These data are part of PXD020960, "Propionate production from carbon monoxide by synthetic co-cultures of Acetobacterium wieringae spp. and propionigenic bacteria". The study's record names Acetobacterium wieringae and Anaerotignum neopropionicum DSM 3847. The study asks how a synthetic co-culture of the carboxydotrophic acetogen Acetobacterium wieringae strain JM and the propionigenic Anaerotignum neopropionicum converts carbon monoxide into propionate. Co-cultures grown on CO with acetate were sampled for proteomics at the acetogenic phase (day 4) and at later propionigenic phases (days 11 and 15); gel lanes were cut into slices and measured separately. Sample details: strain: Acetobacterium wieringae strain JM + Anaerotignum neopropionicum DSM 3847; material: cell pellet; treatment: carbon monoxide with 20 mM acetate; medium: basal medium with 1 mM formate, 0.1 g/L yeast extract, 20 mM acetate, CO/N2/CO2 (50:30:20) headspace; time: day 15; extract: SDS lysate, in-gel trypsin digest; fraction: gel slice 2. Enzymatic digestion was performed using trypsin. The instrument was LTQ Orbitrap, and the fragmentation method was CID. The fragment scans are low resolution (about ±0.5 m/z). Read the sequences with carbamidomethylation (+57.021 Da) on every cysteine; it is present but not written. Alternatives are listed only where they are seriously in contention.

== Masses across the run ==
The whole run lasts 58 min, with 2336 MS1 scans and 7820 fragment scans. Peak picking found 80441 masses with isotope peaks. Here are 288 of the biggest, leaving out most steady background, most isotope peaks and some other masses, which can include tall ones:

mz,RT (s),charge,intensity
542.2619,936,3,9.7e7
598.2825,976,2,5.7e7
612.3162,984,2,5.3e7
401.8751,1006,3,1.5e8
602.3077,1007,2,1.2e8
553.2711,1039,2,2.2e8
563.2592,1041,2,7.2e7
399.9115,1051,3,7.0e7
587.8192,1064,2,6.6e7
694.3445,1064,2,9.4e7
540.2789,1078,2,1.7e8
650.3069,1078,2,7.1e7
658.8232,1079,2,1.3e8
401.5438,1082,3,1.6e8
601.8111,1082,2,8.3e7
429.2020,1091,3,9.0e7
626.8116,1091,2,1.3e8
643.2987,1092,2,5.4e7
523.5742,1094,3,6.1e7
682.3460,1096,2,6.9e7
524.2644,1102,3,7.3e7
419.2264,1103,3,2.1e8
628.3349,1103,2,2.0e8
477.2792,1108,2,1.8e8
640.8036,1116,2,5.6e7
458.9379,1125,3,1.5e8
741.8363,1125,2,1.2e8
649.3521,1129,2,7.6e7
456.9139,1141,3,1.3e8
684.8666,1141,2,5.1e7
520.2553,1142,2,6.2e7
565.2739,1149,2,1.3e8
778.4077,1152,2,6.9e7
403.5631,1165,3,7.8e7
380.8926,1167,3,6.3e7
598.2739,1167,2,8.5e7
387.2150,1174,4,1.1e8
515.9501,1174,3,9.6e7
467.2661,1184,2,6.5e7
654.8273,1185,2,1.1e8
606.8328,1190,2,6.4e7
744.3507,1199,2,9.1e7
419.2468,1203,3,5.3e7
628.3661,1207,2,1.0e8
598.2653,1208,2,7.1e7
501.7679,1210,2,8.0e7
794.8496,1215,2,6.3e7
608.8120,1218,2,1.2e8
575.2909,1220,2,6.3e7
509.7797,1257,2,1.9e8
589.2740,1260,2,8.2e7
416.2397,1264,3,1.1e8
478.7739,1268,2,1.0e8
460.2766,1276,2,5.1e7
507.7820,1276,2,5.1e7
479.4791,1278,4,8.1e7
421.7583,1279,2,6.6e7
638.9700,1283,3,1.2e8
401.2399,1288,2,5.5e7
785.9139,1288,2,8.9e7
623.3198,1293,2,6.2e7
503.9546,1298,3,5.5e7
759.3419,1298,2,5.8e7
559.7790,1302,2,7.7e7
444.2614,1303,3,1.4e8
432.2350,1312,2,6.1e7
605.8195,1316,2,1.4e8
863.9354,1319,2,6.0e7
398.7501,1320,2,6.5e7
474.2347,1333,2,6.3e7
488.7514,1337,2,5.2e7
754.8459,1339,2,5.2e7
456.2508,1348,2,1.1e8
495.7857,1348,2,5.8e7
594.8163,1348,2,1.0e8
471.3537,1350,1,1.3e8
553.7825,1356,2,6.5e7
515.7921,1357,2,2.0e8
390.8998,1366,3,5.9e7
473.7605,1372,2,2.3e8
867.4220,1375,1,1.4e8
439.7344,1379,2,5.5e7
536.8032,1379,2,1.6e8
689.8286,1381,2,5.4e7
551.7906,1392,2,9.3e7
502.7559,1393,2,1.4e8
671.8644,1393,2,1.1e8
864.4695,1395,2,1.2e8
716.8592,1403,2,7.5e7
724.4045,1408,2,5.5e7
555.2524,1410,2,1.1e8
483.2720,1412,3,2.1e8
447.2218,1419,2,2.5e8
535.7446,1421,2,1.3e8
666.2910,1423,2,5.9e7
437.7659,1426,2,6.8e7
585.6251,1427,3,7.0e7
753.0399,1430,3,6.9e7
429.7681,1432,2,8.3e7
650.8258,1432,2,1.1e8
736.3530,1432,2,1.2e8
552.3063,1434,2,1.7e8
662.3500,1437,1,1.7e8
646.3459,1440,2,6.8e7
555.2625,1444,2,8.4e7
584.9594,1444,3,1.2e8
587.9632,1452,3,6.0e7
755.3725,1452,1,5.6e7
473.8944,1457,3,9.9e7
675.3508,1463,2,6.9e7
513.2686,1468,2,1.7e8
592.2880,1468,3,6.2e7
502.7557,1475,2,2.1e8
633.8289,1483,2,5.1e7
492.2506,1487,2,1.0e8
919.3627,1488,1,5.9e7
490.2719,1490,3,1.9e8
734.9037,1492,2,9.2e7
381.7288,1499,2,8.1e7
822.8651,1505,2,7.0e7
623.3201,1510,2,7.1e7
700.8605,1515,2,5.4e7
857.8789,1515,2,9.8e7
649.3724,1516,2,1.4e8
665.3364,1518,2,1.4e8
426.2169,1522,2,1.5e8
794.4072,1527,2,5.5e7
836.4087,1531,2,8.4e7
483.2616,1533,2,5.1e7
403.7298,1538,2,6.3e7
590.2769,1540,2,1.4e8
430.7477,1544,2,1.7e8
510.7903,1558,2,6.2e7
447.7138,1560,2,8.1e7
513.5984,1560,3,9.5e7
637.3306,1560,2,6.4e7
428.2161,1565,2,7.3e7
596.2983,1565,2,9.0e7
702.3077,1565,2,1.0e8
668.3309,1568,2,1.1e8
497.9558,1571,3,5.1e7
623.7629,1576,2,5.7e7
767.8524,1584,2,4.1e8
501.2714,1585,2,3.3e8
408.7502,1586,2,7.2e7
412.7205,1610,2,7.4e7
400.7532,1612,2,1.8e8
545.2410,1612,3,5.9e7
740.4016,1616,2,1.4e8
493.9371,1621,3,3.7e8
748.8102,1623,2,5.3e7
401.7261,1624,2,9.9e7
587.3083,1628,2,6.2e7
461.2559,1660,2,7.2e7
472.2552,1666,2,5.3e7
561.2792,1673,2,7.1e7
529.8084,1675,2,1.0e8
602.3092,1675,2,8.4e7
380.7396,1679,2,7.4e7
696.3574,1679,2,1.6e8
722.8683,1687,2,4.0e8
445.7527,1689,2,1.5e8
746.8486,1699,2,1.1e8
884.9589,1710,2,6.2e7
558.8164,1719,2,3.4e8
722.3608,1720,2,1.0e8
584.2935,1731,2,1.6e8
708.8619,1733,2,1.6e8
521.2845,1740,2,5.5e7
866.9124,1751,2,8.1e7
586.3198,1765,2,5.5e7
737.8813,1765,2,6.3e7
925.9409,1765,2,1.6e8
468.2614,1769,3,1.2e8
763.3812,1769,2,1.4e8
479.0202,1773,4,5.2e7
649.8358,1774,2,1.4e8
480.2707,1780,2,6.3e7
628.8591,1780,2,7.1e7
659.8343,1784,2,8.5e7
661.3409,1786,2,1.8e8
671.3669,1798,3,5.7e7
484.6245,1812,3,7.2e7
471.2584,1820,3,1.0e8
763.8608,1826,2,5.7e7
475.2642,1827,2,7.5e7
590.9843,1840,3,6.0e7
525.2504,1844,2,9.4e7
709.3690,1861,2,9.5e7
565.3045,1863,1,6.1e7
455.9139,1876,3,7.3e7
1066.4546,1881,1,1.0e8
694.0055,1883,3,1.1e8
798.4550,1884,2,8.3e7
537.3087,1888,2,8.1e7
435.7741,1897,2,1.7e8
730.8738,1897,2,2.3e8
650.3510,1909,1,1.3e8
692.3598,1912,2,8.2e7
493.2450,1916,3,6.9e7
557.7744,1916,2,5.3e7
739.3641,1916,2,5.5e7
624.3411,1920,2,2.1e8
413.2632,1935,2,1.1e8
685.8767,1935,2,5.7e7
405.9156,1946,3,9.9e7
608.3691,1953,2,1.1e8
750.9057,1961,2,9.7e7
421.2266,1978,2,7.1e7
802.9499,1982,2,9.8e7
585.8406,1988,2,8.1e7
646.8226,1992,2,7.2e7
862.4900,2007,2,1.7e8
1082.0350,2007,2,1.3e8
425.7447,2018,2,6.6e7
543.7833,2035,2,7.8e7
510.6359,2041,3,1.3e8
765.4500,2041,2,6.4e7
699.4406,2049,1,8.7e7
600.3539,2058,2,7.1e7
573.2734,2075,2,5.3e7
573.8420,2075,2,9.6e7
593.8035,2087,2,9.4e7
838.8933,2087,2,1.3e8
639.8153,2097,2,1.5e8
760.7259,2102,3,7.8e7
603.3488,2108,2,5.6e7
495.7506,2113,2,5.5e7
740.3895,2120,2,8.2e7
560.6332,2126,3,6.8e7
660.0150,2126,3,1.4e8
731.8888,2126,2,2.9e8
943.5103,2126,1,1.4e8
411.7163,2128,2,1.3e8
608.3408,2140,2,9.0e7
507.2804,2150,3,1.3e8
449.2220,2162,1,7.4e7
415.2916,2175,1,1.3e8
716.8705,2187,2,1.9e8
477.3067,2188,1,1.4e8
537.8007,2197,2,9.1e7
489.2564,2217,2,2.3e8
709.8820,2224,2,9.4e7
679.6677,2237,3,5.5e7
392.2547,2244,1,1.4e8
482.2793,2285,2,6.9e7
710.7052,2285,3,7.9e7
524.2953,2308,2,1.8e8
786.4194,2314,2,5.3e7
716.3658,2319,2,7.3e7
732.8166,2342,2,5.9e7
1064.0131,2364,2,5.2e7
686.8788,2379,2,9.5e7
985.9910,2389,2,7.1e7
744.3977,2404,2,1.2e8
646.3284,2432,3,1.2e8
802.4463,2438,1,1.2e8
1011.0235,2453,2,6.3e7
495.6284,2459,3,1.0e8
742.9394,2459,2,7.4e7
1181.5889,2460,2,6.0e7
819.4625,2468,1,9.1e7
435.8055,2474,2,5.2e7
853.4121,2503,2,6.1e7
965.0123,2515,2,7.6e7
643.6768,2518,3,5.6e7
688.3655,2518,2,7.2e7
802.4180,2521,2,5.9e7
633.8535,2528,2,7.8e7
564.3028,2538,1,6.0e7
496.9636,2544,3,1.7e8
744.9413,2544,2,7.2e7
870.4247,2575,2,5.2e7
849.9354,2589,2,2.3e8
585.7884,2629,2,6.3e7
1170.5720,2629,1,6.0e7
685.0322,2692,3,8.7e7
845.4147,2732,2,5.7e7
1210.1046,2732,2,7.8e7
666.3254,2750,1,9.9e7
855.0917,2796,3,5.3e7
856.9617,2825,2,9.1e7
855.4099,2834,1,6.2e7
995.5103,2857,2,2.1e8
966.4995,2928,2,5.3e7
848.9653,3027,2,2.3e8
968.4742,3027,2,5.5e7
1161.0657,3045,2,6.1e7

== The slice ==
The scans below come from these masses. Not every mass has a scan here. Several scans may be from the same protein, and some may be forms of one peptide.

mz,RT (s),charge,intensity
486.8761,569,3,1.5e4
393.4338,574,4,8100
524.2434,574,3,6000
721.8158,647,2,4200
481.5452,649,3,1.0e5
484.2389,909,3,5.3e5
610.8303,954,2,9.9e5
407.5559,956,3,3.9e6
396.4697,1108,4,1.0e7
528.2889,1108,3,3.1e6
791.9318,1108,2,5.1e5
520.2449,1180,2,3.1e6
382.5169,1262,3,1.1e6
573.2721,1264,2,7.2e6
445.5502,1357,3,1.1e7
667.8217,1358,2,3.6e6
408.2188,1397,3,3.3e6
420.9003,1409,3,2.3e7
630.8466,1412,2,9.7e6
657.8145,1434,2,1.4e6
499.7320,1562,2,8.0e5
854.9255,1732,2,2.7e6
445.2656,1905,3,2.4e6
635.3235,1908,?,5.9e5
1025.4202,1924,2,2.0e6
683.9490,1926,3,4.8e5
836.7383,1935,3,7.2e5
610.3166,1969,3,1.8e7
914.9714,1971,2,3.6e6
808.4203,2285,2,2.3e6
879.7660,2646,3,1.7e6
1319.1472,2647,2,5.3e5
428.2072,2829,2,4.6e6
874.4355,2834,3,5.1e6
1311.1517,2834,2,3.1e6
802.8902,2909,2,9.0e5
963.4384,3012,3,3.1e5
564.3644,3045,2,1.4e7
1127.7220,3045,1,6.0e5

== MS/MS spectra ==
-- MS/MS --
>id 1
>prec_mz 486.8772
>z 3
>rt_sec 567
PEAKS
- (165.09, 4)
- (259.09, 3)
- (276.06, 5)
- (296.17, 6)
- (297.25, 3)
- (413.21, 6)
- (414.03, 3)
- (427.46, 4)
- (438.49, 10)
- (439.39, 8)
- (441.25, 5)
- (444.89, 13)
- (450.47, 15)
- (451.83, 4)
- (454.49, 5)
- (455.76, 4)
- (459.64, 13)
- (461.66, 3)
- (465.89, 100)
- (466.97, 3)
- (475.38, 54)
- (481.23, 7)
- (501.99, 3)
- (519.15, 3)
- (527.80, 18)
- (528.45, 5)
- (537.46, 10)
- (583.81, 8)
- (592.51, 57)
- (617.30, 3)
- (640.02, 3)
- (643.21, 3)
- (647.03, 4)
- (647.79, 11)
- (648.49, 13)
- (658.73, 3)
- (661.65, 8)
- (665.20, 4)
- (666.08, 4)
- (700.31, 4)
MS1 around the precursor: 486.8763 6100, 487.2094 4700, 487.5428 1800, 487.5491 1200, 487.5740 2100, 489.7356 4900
Matches:
* M(+15.99)QENDRETYEK, probability 99%
Protein: Chaperone protein HtpG (htpG, A0A1F2PP15, Acetobacterium wieringae)
Peaks accounted for: 413.21 y6^2+; 527.80 y8^2+; 519.15 b4; 592.51 y9^2+ or b9^2+

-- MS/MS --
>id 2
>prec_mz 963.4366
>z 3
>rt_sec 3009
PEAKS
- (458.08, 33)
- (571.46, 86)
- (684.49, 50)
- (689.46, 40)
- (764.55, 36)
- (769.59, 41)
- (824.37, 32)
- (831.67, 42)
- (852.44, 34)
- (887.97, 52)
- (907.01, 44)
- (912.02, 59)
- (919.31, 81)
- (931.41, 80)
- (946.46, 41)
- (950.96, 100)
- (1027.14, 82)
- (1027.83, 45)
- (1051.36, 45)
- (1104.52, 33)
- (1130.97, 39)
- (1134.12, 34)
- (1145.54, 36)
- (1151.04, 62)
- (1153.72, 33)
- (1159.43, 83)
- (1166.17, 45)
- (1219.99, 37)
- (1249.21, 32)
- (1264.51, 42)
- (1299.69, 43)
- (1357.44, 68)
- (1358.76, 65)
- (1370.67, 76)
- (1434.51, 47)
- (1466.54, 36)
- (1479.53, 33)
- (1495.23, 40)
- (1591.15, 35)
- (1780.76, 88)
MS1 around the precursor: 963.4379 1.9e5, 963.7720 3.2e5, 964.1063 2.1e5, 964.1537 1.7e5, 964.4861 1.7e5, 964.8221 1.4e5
Matches:
* DSDNPEYETYLSDDVLNSM(+15.99)IPIWR, probability 60%
Protein: Chaperone protein HtpG (htpG, A0A1F2PP15, Acetobacterium wieringae), if the peptide is right
Peaks accounted for: 571.46 y4; 684.49 y5; 831.67 y6; 1145.54 y9; 1051.36 b9; 1159.43 b20^2+; 1264.51 b22^2+

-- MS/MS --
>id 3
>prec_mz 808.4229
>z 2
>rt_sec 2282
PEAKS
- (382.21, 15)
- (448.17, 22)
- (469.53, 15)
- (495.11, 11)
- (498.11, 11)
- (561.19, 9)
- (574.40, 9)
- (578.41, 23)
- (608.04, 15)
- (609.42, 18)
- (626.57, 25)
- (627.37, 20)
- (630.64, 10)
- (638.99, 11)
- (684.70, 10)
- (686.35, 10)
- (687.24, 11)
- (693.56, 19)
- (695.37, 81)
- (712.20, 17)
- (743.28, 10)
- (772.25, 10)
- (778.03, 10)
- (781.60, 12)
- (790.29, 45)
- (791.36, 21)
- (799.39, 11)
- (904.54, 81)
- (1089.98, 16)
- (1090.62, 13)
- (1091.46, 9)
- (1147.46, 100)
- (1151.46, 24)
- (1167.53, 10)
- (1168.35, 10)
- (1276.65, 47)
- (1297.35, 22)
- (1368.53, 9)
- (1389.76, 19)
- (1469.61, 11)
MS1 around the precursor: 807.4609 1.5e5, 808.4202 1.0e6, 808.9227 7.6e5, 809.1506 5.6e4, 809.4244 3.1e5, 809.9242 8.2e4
Matches:
* ILLEGWNNDIEATK, probability 99%
Protein: 3-phosphoshikimate 1-carboxyvinyltransferase (aroA, A0A136WFS5, Anaerotignum neopropionicum)
Peaks accounted for: 448.17 y4; 561.19 y5; 790.29 y7; 904.54 y8; 1090.62 y9; 1147.46 y10; 574.40 y10^2+; 1276.65 y11; 638.99 y11^2+; 1389.76 y12; 695.37 y12^2+; 469.53 b4; 712.20 b6; 1368.53 b12; 1469.61 b13; 1151.46 b10-NH3; 799.39 precursor-H2O^2+; 791.36 y7 iso1; 1091.46 y9 iso1

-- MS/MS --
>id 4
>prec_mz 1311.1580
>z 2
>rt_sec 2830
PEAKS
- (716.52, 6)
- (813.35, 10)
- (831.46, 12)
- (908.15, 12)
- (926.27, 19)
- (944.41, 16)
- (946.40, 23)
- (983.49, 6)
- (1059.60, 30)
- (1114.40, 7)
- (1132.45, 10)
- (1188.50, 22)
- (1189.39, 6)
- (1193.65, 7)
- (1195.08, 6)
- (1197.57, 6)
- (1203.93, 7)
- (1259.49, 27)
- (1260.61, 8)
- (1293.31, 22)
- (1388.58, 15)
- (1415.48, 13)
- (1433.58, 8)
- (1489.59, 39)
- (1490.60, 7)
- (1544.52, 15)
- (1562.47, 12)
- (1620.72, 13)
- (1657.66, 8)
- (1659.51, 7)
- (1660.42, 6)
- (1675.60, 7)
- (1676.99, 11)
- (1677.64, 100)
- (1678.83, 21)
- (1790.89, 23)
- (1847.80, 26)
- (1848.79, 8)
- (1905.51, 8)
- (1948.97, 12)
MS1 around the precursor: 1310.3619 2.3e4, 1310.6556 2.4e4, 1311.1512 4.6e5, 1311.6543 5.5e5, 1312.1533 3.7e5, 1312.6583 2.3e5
Matches:
* TLTIEDTGIGMTEAELDDNLGTIAK, probability 99%
Protein: Chaperone protein HtpG (htpG, A0A1F2PP15, Acetobacterium wieringae)
Peaks accounted for: 716.52 y7; 946.40 y9; 1059.60 y10; 1188.50 y11; 1259.49 y12; 1388.58 y13; 1489.59 y14; 1620.72 y15; 1677.64 y16; 1847.80 y18; 1948.97 y19; 1203.93 y23^2+; 944.41 b9; 1132.45 b11; 1433.58 b14; 1562.47 b15; 1675.60 b16; 1659.51 y16-H2O; 1195.08 y23-H2O^2+; 926.27 b9-H2O; 983.49 b10-H2O; 1114.40 b11-H2O; 1415.48 b14-H2O; 1544.52 b15-H2O; 1657.66 b16-H2O; 813.35 b8-H2O or y8-H2O; 831.46 y8 or b8; 1790.89 y17 or b17; 1189.39 y11 iso1; 1490.60 y14 iso1; 1660.42 y16-H2O iso1; 1678.83 y16 iso1; 1848.79 y18 iso1

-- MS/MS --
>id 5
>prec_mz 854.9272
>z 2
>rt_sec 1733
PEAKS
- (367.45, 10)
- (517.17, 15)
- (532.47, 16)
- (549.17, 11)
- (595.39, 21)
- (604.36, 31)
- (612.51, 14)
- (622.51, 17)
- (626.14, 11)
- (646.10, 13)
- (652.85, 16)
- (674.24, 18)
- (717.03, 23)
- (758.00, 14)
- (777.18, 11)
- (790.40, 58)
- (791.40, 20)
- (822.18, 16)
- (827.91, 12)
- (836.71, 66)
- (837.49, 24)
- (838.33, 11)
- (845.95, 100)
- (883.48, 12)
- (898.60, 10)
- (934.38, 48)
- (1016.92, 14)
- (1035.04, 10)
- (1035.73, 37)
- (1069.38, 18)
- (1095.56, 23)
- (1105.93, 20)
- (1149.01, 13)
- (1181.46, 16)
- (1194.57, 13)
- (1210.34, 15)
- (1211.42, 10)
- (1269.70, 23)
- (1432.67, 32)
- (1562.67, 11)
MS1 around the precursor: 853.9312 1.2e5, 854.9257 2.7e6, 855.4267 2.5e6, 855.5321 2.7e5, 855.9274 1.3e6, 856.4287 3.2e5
Matches:
* YIYYATGSSVSQLEK, probability 99%
Protein: Chaperone protein HtpG (htpG, A0A1F2PP15, Acetobacterium wieringae)
Peaks accounted for: 517.17 y4; 604.36 y5; 790.40 y7; 934.38 y9; 1035.73 y10; 1269.70 y12; 1432.67 y13; 717.03 y13^2+; 674.24 b5; 1562.67 b14; 845.95 precursor-H2O^2+; 791.40 y7 iso1

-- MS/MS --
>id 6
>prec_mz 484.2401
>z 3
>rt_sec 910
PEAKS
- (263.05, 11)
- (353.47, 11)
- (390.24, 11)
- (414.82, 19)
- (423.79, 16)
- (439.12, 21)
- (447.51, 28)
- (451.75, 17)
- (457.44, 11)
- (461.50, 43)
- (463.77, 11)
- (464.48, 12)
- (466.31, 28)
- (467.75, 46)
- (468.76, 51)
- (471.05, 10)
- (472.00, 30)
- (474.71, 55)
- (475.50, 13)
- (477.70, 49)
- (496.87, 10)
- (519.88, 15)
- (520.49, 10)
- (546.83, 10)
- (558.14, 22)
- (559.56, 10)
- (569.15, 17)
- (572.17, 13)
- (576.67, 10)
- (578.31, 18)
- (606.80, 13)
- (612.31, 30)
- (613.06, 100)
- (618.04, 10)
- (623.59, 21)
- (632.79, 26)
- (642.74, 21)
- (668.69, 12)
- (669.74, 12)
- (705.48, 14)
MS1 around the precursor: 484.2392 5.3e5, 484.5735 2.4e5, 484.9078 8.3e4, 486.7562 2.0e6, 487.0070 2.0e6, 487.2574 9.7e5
Matches: no confident match

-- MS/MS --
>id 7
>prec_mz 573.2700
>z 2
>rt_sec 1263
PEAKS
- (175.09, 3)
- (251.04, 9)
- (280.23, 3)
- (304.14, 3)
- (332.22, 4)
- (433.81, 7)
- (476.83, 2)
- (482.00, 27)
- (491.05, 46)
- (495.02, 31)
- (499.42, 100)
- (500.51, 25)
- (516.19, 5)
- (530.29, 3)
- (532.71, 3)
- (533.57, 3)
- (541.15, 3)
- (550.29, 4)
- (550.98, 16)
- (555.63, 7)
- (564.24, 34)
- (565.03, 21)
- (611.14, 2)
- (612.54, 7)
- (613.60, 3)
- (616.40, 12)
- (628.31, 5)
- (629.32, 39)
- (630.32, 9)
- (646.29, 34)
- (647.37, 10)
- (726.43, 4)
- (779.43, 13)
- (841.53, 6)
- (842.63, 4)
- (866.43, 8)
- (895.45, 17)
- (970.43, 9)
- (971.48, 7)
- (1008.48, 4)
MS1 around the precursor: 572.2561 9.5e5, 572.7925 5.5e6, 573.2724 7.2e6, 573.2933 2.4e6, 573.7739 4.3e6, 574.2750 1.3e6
Matches:
* HLVEHYSNF, probability 99%
Protein: Chaperone protein HtpG (htpG, A0A1F2PP15, Acetobacterium wieringae)
Peaks accounted for: 280.23 y2; 530.29 y4; 895.45 y7; 1008.48 y8; 251.04 b2; 616.40 b5; 779.43 b6; 866.43 b7; 491.05 b8^2+; 332.22 b3-H2O; 482.00 b8-H2O^2+; 564.24 precursor-H2O^2+

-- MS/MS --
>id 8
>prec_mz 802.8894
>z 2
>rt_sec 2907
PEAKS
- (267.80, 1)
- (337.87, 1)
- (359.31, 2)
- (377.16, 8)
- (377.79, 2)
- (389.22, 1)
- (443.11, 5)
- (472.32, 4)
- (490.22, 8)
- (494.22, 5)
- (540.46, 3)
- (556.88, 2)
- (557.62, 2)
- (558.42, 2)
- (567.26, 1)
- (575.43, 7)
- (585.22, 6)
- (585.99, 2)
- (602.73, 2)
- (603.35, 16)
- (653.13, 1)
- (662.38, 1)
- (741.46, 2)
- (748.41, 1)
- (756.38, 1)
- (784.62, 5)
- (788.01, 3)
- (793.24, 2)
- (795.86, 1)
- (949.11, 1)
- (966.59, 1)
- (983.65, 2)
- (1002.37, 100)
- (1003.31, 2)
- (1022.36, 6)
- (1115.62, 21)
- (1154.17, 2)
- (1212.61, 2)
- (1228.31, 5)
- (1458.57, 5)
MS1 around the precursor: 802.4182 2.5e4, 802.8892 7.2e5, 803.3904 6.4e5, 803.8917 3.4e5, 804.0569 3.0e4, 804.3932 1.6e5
Matches:
* CSELLPDYFSFVK, probability 90%
Protein: Chaperone protein HtpG (htpG, A0A1F2PP15, Acetobacterium wieringae)
Peaks accounted for: 1002.37 y8; 1115.62 y9; 377.16 b3; 490.22 b4; 603.35 b5; 1212.61 b10; 1458.57 b12; 472.32 b4-H2O; 585.22 b5-H2O; 575.43 a5; 1003.31 y8 iso1

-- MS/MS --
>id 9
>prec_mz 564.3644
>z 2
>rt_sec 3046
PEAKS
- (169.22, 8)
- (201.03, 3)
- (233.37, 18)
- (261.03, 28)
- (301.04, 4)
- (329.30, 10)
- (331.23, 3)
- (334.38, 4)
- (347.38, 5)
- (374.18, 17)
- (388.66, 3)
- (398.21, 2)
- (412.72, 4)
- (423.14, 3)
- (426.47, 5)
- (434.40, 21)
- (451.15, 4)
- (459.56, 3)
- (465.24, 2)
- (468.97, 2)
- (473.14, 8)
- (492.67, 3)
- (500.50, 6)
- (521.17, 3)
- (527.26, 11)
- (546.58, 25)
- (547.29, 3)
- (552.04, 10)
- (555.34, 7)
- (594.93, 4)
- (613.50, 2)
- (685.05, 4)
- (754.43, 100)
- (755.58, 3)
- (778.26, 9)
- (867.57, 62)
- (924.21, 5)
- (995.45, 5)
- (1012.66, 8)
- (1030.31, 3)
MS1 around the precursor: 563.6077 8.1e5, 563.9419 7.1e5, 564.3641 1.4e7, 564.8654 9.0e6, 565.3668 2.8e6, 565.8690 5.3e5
Matches:
* FLLPVVAALGK, probability 90%
Protein: 3-phosphoshikimate 1-carboxyvinyltransferase (aroA, A0A136WFS5, Anaerotignum neopropionicum)
Peaks accounted for: 329.30 y7^2+; 754.43 y8; 867.57 y9; 434.40 y9^2+; 261.03 b2; 374.18 b3; 555.34 precursor-H2O^2+; 755.58 y8 iso1

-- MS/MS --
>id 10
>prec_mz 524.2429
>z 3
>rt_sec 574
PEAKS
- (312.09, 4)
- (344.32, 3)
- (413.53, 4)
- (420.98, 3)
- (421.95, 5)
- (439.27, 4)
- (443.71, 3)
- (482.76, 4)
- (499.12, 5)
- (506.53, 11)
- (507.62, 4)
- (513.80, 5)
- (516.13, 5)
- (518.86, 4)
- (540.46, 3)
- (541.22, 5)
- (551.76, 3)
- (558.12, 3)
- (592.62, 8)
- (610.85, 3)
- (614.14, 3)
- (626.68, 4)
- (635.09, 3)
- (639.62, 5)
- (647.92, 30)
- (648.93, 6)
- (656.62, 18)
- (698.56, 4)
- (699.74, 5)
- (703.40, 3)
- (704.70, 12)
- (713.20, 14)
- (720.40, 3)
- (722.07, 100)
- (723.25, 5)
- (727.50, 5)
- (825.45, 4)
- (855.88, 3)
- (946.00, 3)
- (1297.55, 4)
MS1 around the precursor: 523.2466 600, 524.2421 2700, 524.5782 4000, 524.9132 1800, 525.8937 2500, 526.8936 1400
Matches:
* KMQENDRETYEK, probability 99%
Protein: Chaperone protein HtpG (htpG, A0A1F2PP15, Acetobacterium wieringae)
Peaks accounted for: 439.27 y3; 540.46 y4; 825.45 y6; 413.53 y6^2+; 656.62 y10^2+; 722.07 y11^2+; 704.70 b11-NH3^2+; 713.20 b11^2+ or y11-H2O^2+

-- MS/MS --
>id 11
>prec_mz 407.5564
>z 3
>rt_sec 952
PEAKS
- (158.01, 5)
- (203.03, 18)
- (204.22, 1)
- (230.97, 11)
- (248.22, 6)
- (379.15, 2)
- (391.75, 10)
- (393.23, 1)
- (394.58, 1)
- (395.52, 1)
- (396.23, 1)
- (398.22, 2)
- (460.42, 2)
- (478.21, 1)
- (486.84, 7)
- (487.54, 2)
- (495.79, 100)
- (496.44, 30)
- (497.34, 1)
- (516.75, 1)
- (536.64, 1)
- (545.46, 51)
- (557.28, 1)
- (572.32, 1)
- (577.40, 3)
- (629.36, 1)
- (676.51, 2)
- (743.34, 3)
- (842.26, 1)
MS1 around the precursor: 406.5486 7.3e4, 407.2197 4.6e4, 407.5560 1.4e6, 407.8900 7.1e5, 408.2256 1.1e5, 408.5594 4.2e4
Matches:
* MVADKVTVETK, probability 98%
Protein: Chaperone protein HtpG (htpG, A0A1F2PP15, Acetobacterium wieringae)
Peaks accounted for: 248.22 y2; 577.40 y5; 460.42 y8^2+; 495.79 y9^2+; 230.97 b2; 486.84 y9-H2O^2+; 203.03 a2; 545.46 y10^2+ or b5

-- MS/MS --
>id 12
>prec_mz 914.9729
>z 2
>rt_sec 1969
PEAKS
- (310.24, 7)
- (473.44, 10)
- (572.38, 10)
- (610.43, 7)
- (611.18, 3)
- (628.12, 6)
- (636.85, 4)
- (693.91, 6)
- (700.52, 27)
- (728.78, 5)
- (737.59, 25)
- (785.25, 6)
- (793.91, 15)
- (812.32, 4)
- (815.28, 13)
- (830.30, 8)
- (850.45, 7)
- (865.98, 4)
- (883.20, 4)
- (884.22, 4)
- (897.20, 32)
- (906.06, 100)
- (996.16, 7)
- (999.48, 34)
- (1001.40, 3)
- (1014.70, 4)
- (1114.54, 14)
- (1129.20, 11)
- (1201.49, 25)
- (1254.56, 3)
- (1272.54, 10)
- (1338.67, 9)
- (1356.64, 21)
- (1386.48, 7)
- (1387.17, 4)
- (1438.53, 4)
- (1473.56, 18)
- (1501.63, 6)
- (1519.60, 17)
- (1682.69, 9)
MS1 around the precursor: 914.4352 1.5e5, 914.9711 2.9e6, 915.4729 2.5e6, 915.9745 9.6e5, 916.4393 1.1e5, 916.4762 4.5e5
Matches:
* ELISNASDAIDKVYYK, probability 99%
Protein: Chaperone protein HtpG (htpG, A0A1F2PP15, Acetobacterium wieringae)
Peaks accounted for: 310.24 y2; 473.44 y3; 572.38 y4; 700.52 y5; 815.28 y6; 999.48 y8; 1114.54 y9; 1201.49 y10; 1272.54 y11; 636.85 y11^2+; 1386.48 y12; 693.91 y12^2+; 1473.56 y13; 737.59 y13^2+; 793.91 y14^2+; 850.45 y15^2+; 628.12 b6; 830.30 b8; 1129.20 b11; 1356.64 b13; 1519.60 b14; 1682.69 b15; 1254.56 y11-H2O; 610.43 b6-H2O; 812.32 b8-H2O; 883.20 b9-H2O; 1338.67 b13-H2O; 1501.63 b14-H2O; 906.06 precursor-H2O^2+

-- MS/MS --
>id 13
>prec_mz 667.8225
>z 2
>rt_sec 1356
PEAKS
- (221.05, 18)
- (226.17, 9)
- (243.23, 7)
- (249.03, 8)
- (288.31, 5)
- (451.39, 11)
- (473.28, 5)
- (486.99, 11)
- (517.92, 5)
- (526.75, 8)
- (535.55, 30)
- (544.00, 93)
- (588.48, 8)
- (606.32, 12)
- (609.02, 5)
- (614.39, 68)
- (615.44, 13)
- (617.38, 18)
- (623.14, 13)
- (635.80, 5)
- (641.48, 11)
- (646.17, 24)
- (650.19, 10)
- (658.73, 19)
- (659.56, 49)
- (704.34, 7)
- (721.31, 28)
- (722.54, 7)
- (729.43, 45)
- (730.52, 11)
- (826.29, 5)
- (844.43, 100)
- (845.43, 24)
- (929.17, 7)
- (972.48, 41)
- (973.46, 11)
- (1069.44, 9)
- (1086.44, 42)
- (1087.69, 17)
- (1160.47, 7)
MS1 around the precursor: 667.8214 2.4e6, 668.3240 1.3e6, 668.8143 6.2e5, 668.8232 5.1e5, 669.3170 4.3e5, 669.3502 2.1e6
Matches:
* TFNKDDYYIR, probability 99%
Protein: Chaperone protein HtpG (htpG, A0A1F2PP15, Acetobacterium wieringae)
Peaks accounted for: 288.31 y2; 451.39 y3; 614.39 y4; 729.43 y5; 844.43 y6; 972.48 y7; 486.99 y7^2+; 1086.44 y8; 544.00 y8^2+; 617.38 y9^2+; 249.03 b2; 606.32 b5; 721.31 b6; 1160.47 b9; 826.29 y6-H2O; 1069.44 y8-NH3; 473.28 b4-H2O; 704.34 b6-NH3; 221.05 a2; 658.73 precursor-H2O^2+; 615.44 y4 iso1; 730.52 y5 iso1; 845.43 y6 iso1; 973.46 y7 iso1

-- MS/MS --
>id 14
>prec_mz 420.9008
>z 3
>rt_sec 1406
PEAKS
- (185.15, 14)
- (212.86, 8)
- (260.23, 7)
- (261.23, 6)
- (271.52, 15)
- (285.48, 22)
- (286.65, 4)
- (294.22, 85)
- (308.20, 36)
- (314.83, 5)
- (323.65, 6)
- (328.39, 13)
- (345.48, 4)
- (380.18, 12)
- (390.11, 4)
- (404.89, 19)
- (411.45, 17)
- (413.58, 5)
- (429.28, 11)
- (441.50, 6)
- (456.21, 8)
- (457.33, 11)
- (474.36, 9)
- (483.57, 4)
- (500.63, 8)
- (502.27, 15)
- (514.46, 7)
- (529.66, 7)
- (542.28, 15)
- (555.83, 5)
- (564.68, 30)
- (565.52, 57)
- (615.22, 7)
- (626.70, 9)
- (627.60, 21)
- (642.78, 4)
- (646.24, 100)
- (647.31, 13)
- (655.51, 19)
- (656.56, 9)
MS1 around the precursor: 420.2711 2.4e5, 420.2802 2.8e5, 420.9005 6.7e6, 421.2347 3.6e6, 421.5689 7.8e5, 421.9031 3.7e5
Matches:
* MKELIGDEVVK, probability 99%
Protein: Chaperone protein HtpG (htpG, A0A1F2PP15, Acetobacterium wieringae)
Peaks accounted for: 474.36 y4; 646.24 y6; 323.65 y6^2+; 380.18 y7^2+; 565.52 y10^2+; 260.23 b2; 502.27 b4; 615.22 b5; 308.20 b5^2+; 456.21 y4-H2O; 457.33 y4-NH3; 647.31 y6 iso1

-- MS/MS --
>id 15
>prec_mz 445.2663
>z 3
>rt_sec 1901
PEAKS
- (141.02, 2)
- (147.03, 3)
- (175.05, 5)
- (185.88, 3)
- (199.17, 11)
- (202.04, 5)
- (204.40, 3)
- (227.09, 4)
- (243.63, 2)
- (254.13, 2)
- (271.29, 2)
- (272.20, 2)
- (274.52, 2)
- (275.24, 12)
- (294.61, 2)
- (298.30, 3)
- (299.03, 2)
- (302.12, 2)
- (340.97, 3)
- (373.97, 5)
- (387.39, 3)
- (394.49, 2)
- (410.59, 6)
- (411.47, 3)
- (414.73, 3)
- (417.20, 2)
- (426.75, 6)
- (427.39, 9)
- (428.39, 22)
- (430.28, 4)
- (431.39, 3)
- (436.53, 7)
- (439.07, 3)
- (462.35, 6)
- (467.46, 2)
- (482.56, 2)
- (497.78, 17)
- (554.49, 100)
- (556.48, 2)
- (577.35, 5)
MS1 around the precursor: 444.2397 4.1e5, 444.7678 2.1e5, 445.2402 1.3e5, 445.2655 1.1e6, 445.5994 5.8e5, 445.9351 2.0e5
Matches:
* LLIAAALADHPTK, probability 80%
Protein: 3-phosphoshikimate 1-carboxyvinyltransferase (aroA, A0A136WFS5, Anaerotignum neopropionicum), if the peptide is right
Peaks accounted for: 147.03 y1; 462.35 y9^2+; 497.78 y10^2+; 554.49 y11^2+; 227.09 b2; 199.17 a2

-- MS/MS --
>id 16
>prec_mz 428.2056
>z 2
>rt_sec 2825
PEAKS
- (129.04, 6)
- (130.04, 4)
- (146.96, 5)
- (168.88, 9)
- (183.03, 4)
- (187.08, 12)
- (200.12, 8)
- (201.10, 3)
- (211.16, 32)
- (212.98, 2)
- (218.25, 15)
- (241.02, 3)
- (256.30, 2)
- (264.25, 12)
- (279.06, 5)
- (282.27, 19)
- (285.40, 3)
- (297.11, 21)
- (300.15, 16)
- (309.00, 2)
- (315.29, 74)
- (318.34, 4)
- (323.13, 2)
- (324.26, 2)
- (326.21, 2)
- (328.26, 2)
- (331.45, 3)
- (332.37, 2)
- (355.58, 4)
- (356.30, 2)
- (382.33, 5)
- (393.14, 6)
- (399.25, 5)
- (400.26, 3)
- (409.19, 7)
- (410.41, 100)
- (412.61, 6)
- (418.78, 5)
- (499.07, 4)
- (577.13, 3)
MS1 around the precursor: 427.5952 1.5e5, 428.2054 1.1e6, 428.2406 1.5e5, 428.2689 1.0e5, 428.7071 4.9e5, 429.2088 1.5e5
Matches: unknown

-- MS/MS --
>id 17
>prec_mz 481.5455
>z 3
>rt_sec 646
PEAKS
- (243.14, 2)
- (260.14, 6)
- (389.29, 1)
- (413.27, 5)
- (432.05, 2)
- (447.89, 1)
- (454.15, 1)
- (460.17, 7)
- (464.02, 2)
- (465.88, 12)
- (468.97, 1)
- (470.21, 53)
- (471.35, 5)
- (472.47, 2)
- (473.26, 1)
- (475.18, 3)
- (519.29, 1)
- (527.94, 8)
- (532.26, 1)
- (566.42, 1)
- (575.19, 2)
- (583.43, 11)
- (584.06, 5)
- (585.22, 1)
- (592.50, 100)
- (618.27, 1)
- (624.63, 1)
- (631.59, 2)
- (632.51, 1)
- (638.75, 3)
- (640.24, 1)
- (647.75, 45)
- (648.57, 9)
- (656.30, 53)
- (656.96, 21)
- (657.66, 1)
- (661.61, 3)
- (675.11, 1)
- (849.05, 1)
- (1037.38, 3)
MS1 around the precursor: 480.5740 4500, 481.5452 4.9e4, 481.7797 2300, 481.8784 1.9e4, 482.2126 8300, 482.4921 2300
Matches:
* MQENDRETYEK, probability 99%
Protein: Chaperone protein HtpG (htpG, A0A1F2PP15, Acetobacterium wieringae)
Peaks accounted for: 413.27 y6^2+; 527.94 y8^2+; 592.50 y9^2+; 656.30 y10^2+; 260.14 b2; 1037.38 y8-NH3; 583.43 y9-H2O^2+; 475.18 a4; 647.75 y10-H2O^2+ or y10-NH3^2+

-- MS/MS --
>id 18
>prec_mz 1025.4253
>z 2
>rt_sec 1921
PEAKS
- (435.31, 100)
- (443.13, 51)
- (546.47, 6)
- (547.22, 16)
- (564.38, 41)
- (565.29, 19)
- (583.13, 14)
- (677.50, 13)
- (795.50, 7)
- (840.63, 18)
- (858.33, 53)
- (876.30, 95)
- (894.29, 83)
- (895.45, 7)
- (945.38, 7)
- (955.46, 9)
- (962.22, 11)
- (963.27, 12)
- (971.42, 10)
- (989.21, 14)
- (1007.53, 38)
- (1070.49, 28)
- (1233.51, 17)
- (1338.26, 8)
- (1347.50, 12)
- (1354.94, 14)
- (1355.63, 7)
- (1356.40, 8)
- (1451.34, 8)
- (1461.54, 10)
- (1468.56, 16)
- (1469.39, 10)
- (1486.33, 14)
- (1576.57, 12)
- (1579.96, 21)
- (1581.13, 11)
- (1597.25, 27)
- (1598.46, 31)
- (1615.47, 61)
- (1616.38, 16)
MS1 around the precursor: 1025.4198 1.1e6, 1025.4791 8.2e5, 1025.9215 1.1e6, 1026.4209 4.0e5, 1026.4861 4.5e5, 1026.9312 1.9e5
Matches:
* ENTEDNNYDDYLEPYR, probability 99%
Protein: Chaperone protein HtpG (htpG, A0A1F2PP15, Acetobacterium wieringae)
Peaks accounted for: 435.31 y3; 564.38 y4; 677.50 y5; 840.63 y6; 955.46 y7; 1070.49 y8; 1233.51 y9; 1347.50 y10; 1461.54 y11; 1576.57 y12; 1486.33 b12; 1615.47 b13; 546.47 y4-H2O; 547.22 y4-NH3; 962.22 b8-H2O; 963.27 b8-NH3; 1355.63 b11-H2O; 1356.40 b11-NH3; 1468.56 b12-H2O; 565.29 y4 iso1; 1469.39 b12-H2O iso1; 1616.38 b13 iso1

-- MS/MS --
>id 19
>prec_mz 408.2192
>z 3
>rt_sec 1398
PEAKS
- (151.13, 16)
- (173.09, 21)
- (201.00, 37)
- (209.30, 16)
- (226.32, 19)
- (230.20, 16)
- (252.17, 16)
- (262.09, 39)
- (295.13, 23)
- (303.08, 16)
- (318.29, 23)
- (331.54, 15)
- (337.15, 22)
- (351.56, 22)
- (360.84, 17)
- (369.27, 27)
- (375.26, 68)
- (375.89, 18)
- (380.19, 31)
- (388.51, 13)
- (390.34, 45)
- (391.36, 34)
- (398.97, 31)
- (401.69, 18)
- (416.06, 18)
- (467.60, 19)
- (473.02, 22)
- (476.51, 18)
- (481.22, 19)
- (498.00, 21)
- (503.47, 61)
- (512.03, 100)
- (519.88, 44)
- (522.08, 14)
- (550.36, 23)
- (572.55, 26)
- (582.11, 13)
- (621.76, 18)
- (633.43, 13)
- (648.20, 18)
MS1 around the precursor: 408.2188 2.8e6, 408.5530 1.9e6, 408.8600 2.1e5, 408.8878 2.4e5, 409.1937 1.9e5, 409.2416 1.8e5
Matches:
* SLKFDEQLSR, probability 75%
Protein: Carboxymuconolactone decarboxylase family protein (CLNEO_23990, A0A136WCK6, Anaerotignum neopropionicum), if the peptide is right
Peaks accounted for: 262.09 y2; 375.26 y3; 503.47 y4; 512.03 y8^2+; 201.00 b2; 360.84 b6^2+; 481.22 b8^2+; 173.09 a2

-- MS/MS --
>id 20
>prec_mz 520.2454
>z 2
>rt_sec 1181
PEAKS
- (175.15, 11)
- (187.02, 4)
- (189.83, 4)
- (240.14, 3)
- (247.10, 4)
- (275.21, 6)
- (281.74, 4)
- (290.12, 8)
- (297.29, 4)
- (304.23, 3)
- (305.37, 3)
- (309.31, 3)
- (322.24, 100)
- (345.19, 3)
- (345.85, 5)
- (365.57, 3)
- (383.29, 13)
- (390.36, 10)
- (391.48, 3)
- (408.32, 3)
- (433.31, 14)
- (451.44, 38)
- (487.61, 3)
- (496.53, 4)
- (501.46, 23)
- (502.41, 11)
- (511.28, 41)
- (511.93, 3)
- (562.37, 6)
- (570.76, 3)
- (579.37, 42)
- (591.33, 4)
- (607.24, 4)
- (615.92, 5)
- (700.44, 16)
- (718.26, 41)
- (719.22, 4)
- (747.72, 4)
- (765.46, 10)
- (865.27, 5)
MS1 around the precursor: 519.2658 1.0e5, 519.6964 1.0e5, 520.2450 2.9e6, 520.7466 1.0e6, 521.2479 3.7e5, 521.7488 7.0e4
Matches:
* (-17.03)-QYGEKEFR, probability 99%
Protein: Chaperone protein HtpG (htpG, A0A1F2PP15, Acetobacterium wieringae)
Peaks accounted for: 175.15 y1; 322.24 y2; 451.44 y3; 579.37 y4; 290.12 y4^2+; 765.46 y6; 383.29 y6^2+; 275.21 b2; 718.26 b6; 562.37 y4-NH3; 700.44 b6-H2O; 247.10 a2; 433.31 y3-H2O or b7^2+; 511.28 precursor-H2O^2+; 719.22 b6 iso1

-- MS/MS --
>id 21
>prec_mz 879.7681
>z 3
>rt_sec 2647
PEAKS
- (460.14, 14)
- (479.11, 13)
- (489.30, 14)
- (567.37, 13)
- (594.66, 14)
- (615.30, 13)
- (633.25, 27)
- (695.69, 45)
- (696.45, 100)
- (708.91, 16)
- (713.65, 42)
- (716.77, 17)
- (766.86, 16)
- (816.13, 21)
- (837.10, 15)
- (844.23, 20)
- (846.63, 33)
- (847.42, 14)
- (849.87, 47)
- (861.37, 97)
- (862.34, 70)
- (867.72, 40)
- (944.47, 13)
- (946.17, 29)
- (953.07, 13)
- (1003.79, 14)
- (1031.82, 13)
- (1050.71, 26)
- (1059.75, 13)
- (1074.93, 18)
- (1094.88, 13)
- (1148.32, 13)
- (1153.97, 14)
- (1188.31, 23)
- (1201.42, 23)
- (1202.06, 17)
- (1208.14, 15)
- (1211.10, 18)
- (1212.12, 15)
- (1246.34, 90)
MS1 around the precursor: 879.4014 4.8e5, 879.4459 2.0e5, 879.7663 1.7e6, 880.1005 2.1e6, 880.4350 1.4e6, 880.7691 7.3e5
Against scan 4, the neutral mass is about 15.98 Da heavier. The peaks in common include that scan's y9 and y11. Shifted by that mass: scan 4's b11 to 1148.32.
Matches:
* TLTIEDTGIGM(+15.99)TEAELDDNLGTIAK, probability 90%
Protein: Chaperone protein HtpG (htpG, A0A1F2PP15, Acetobacterium wieringae)
Peaks accounted for: 489.30 y5; 946.17 y9; 1188.31 y11; 594.66 y11^2+; 1148.32 b11; 846.63 b16^2+; 1074.93 b20^2+; 1153.97 b22^2+; 1246.34 b24^2+; 1201.42 b23-H2O^2+

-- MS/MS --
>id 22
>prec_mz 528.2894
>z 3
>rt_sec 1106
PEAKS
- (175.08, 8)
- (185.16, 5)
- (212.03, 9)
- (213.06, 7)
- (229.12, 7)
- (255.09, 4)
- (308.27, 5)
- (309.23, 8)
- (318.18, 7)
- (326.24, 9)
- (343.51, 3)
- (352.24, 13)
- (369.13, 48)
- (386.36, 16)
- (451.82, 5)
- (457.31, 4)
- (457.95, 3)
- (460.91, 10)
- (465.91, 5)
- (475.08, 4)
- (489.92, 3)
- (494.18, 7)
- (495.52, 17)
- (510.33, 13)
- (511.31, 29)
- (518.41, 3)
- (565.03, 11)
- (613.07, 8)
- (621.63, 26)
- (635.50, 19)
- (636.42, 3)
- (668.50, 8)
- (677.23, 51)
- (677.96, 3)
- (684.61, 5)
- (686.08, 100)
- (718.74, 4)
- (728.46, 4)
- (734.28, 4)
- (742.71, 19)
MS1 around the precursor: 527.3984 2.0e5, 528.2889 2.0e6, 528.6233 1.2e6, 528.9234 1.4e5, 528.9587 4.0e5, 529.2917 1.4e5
Matches:
* VLEINKNHPVYEK, probability 99%
Protein: Chaperone protein HtpG (htpG, A0A1F2PP15, Acetobacterium wieringae)
Peaks accounted for: 635.50 y5; 318.18 y5^2+; 565.03 y9^2+; 621.63 y10^2+; 686.08 y11^2+; 742.71 y12^2+; 495.52 y12^3+; 185.16 a2; 636.42 y5 iso1

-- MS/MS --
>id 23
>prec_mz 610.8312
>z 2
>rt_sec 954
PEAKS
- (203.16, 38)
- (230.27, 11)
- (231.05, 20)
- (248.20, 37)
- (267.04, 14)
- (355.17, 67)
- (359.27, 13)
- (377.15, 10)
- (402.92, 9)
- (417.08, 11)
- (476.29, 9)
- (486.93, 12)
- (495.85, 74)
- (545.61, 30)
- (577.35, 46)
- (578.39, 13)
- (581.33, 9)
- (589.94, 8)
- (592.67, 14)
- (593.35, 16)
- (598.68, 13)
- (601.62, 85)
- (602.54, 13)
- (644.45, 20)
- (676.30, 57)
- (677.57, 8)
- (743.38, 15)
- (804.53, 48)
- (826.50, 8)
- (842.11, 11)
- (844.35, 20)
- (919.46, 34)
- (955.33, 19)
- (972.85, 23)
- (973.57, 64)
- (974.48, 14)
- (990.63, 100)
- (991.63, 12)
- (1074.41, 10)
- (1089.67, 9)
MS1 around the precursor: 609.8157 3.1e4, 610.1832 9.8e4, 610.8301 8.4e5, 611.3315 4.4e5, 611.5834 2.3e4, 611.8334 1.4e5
The same neutral mass as scan 11, in a different charge state and at about the same time. The peaks in common include that scan's b2, y2, y5 and y9^2+.
Matches:
* MVADKVTVETK, probability 99%
Protein: Chaperone protein HtpG (htpG, A0A1F2PP15, Acetobacterium wieringae)
Peaks accounted for: 248.20 y2; 377.15 y3; 476.29 y4; 577.35 y5; 676.30 y6; 804.53 y7; 402.92 y7^2+; 919.46 y8; 990.63 y9; 495.85 y9^2+; 1089.67 y10; 545.61 y10^2+; 231.05 b2; 417.08 b4; 644.45 b6; 844.35 b8; 973.57 b9; 1074.41 b10; 230.27 y2-H2O; 359.27 y3-H2O; 826.50 b8-H2O; 203.16 a2; 601.62 precursor-H2O^2+; 578.39 y5 iso1; 974.48 b9 iso1; 991.63 y9 iso1

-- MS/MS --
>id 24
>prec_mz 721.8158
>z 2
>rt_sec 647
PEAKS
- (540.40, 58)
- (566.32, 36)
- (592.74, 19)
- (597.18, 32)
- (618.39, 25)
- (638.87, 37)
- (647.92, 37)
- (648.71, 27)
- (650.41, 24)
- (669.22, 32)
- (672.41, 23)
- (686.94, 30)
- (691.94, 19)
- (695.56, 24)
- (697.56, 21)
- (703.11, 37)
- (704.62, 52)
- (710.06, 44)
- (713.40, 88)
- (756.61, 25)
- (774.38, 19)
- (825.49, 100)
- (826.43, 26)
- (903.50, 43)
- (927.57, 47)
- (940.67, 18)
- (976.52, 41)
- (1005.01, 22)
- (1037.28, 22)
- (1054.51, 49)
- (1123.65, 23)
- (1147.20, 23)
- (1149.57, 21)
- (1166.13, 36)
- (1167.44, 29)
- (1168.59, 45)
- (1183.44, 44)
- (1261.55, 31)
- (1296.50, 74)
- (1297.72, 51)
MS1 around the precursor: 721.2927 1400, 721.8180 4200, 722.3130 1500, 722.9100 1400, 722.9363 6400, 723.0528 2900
Compared with scan 10, this peptide measures about 128.09 Da lighter. The peaks in common include scan 10's y4 and y6. Moved by the same mass, divided by the ion's charge: that scan's y10^2+ to 592.74 (y9^2+ here).
Matches:
* MQENDRETYEK, probability 99%
Protein: Chaperone protein HtpG (htpG, A0A1F2PP15, Acetobacterium wieringae)
Peaks accounted for: 540.40 y4; 669.22 y5; 825.49 y6; 940.67 y7; 1054.51 y8; 1183.44 y9; 592.74 y9^2+; 618.39 b5; 774.38 b6; 903.50 b7; 1167.44 b9; 1296.50 b10; 1149.57 b9-H2O; 826.43 y6 iso1

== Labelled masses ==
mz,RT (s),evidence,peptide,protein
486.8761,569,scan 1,M(+15.99)QENDRETYEK,htpG
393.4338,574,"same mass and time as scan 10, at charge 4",KMQENDRETYEK,htpG
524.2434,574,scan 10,KMQENDRETYEK,htpG
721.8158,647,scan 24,MQENDRETYEK,htpG
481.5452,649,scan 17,MQENDRETYEK,htpG
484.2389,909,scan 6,unknown,-
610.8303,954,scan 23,MVADKVTVETK,htpG
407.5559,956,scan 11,MVADKVTVETK,htpG
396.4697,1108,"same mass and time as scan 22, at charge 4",VLEINKNHPVYEK,htpG
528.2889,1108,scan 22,VLEINKNHPVYEK,htpG
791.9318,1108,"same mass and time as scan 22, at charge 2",VLEINKNHPVYEK,htpG
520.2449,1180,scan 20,(-17.03)-QYGEKEFR,htpG
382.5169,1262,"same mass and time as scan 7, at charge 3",HLVEHYSNF,htpG
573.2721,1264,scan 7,HLVEHYSNF,htpG
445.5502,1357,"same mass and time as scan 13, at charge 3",TFNKDDYYIR,htpG
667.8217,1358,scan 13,TFNKDDYYIR,htpG
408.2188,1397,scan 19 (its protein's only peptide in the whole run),SLKFDEQLSR (uncertain),"Carboxymuconolactone decarboxylase family protein (A0A136WCK6), if the peptide is right (rests on one peptide)"
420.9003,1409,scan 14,MKELIGDEVVK,htpG
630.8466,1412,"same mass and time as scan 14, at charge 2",MKELIGDEVVK,htpG
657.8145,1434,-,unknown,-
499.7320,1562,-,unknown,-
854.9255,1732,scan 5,YIYYATGSSVSQLEK,htpG
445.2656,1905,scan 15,LLIAAALADHPTK (uncertain),"aroA, if the peptide is right"
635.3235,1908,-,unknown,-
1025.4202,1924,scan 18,ENTEDNNYDDYLEPYR,htpG
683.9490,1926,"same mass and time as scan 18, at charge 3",ENTEDNNYDDYLEPYR,htpG
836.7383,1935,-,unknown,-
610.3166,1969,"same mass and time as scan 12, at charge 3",ELISNASDAIDKVYYK,htpG
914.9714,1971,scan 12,ELISNASDAIDKVYYK,htpG
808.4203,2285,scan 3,ILLEGWNNDIEATK,aroA
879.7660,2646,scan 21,TLTIEDTGIGM(+15.99)TEAELDDNLGTIAK,htpG
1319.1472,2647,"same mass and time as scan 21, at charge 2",TLTIEDTGIGM(+15.99)TEAELDDNLGTIAK,htpG
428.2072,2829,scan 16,unknown,-
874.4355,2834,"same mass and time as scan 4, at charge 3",TLTIEDTGIGMTEAELDDNLGTIAK,htpG
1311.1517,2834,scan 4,TLTIEDTGIGMTEAELDDNLGTIAK,htpG
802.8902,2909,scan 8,CSELLPDYFSFVK,htpG
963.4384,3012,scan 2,DSDNPEYETYLSDDVLNSM(+15.99)IPIWR (uncertain),"htpG, if the peptide is right"
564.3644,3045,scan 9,FLLPVVAALGK,aroA
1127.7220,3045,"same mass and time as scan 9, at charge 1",FLLPVVAALGK,aroA

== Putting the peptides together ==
- Scans 1, 4, 5, 7, 8, 10, 11, 12, 13, 14, 17, 18, 20, 21, 22, 23 and 24: 13 peptides of Chaperone protein HtpG (htpG, A0A1F2PP15, Acetobacterium wieringae). These scans cover residues 31-46, 54-63, 72-96, 127-137, 175-190, 193-201, 319-331, 371-382, 436-450, 481-488, 522-532 and 574-586 of its 631 residues. Scan 2 may belong here too.
- Scans 3 and 9: 2 peptides of 3-phosphoshikimate 1-carboxyvinyltransferase (aroA, A0A136WFS5, Anaerotignum neopropionicum). These scans cover residues 39-52 and 95-105 of its 421 residues. Scan 15 may belong here too.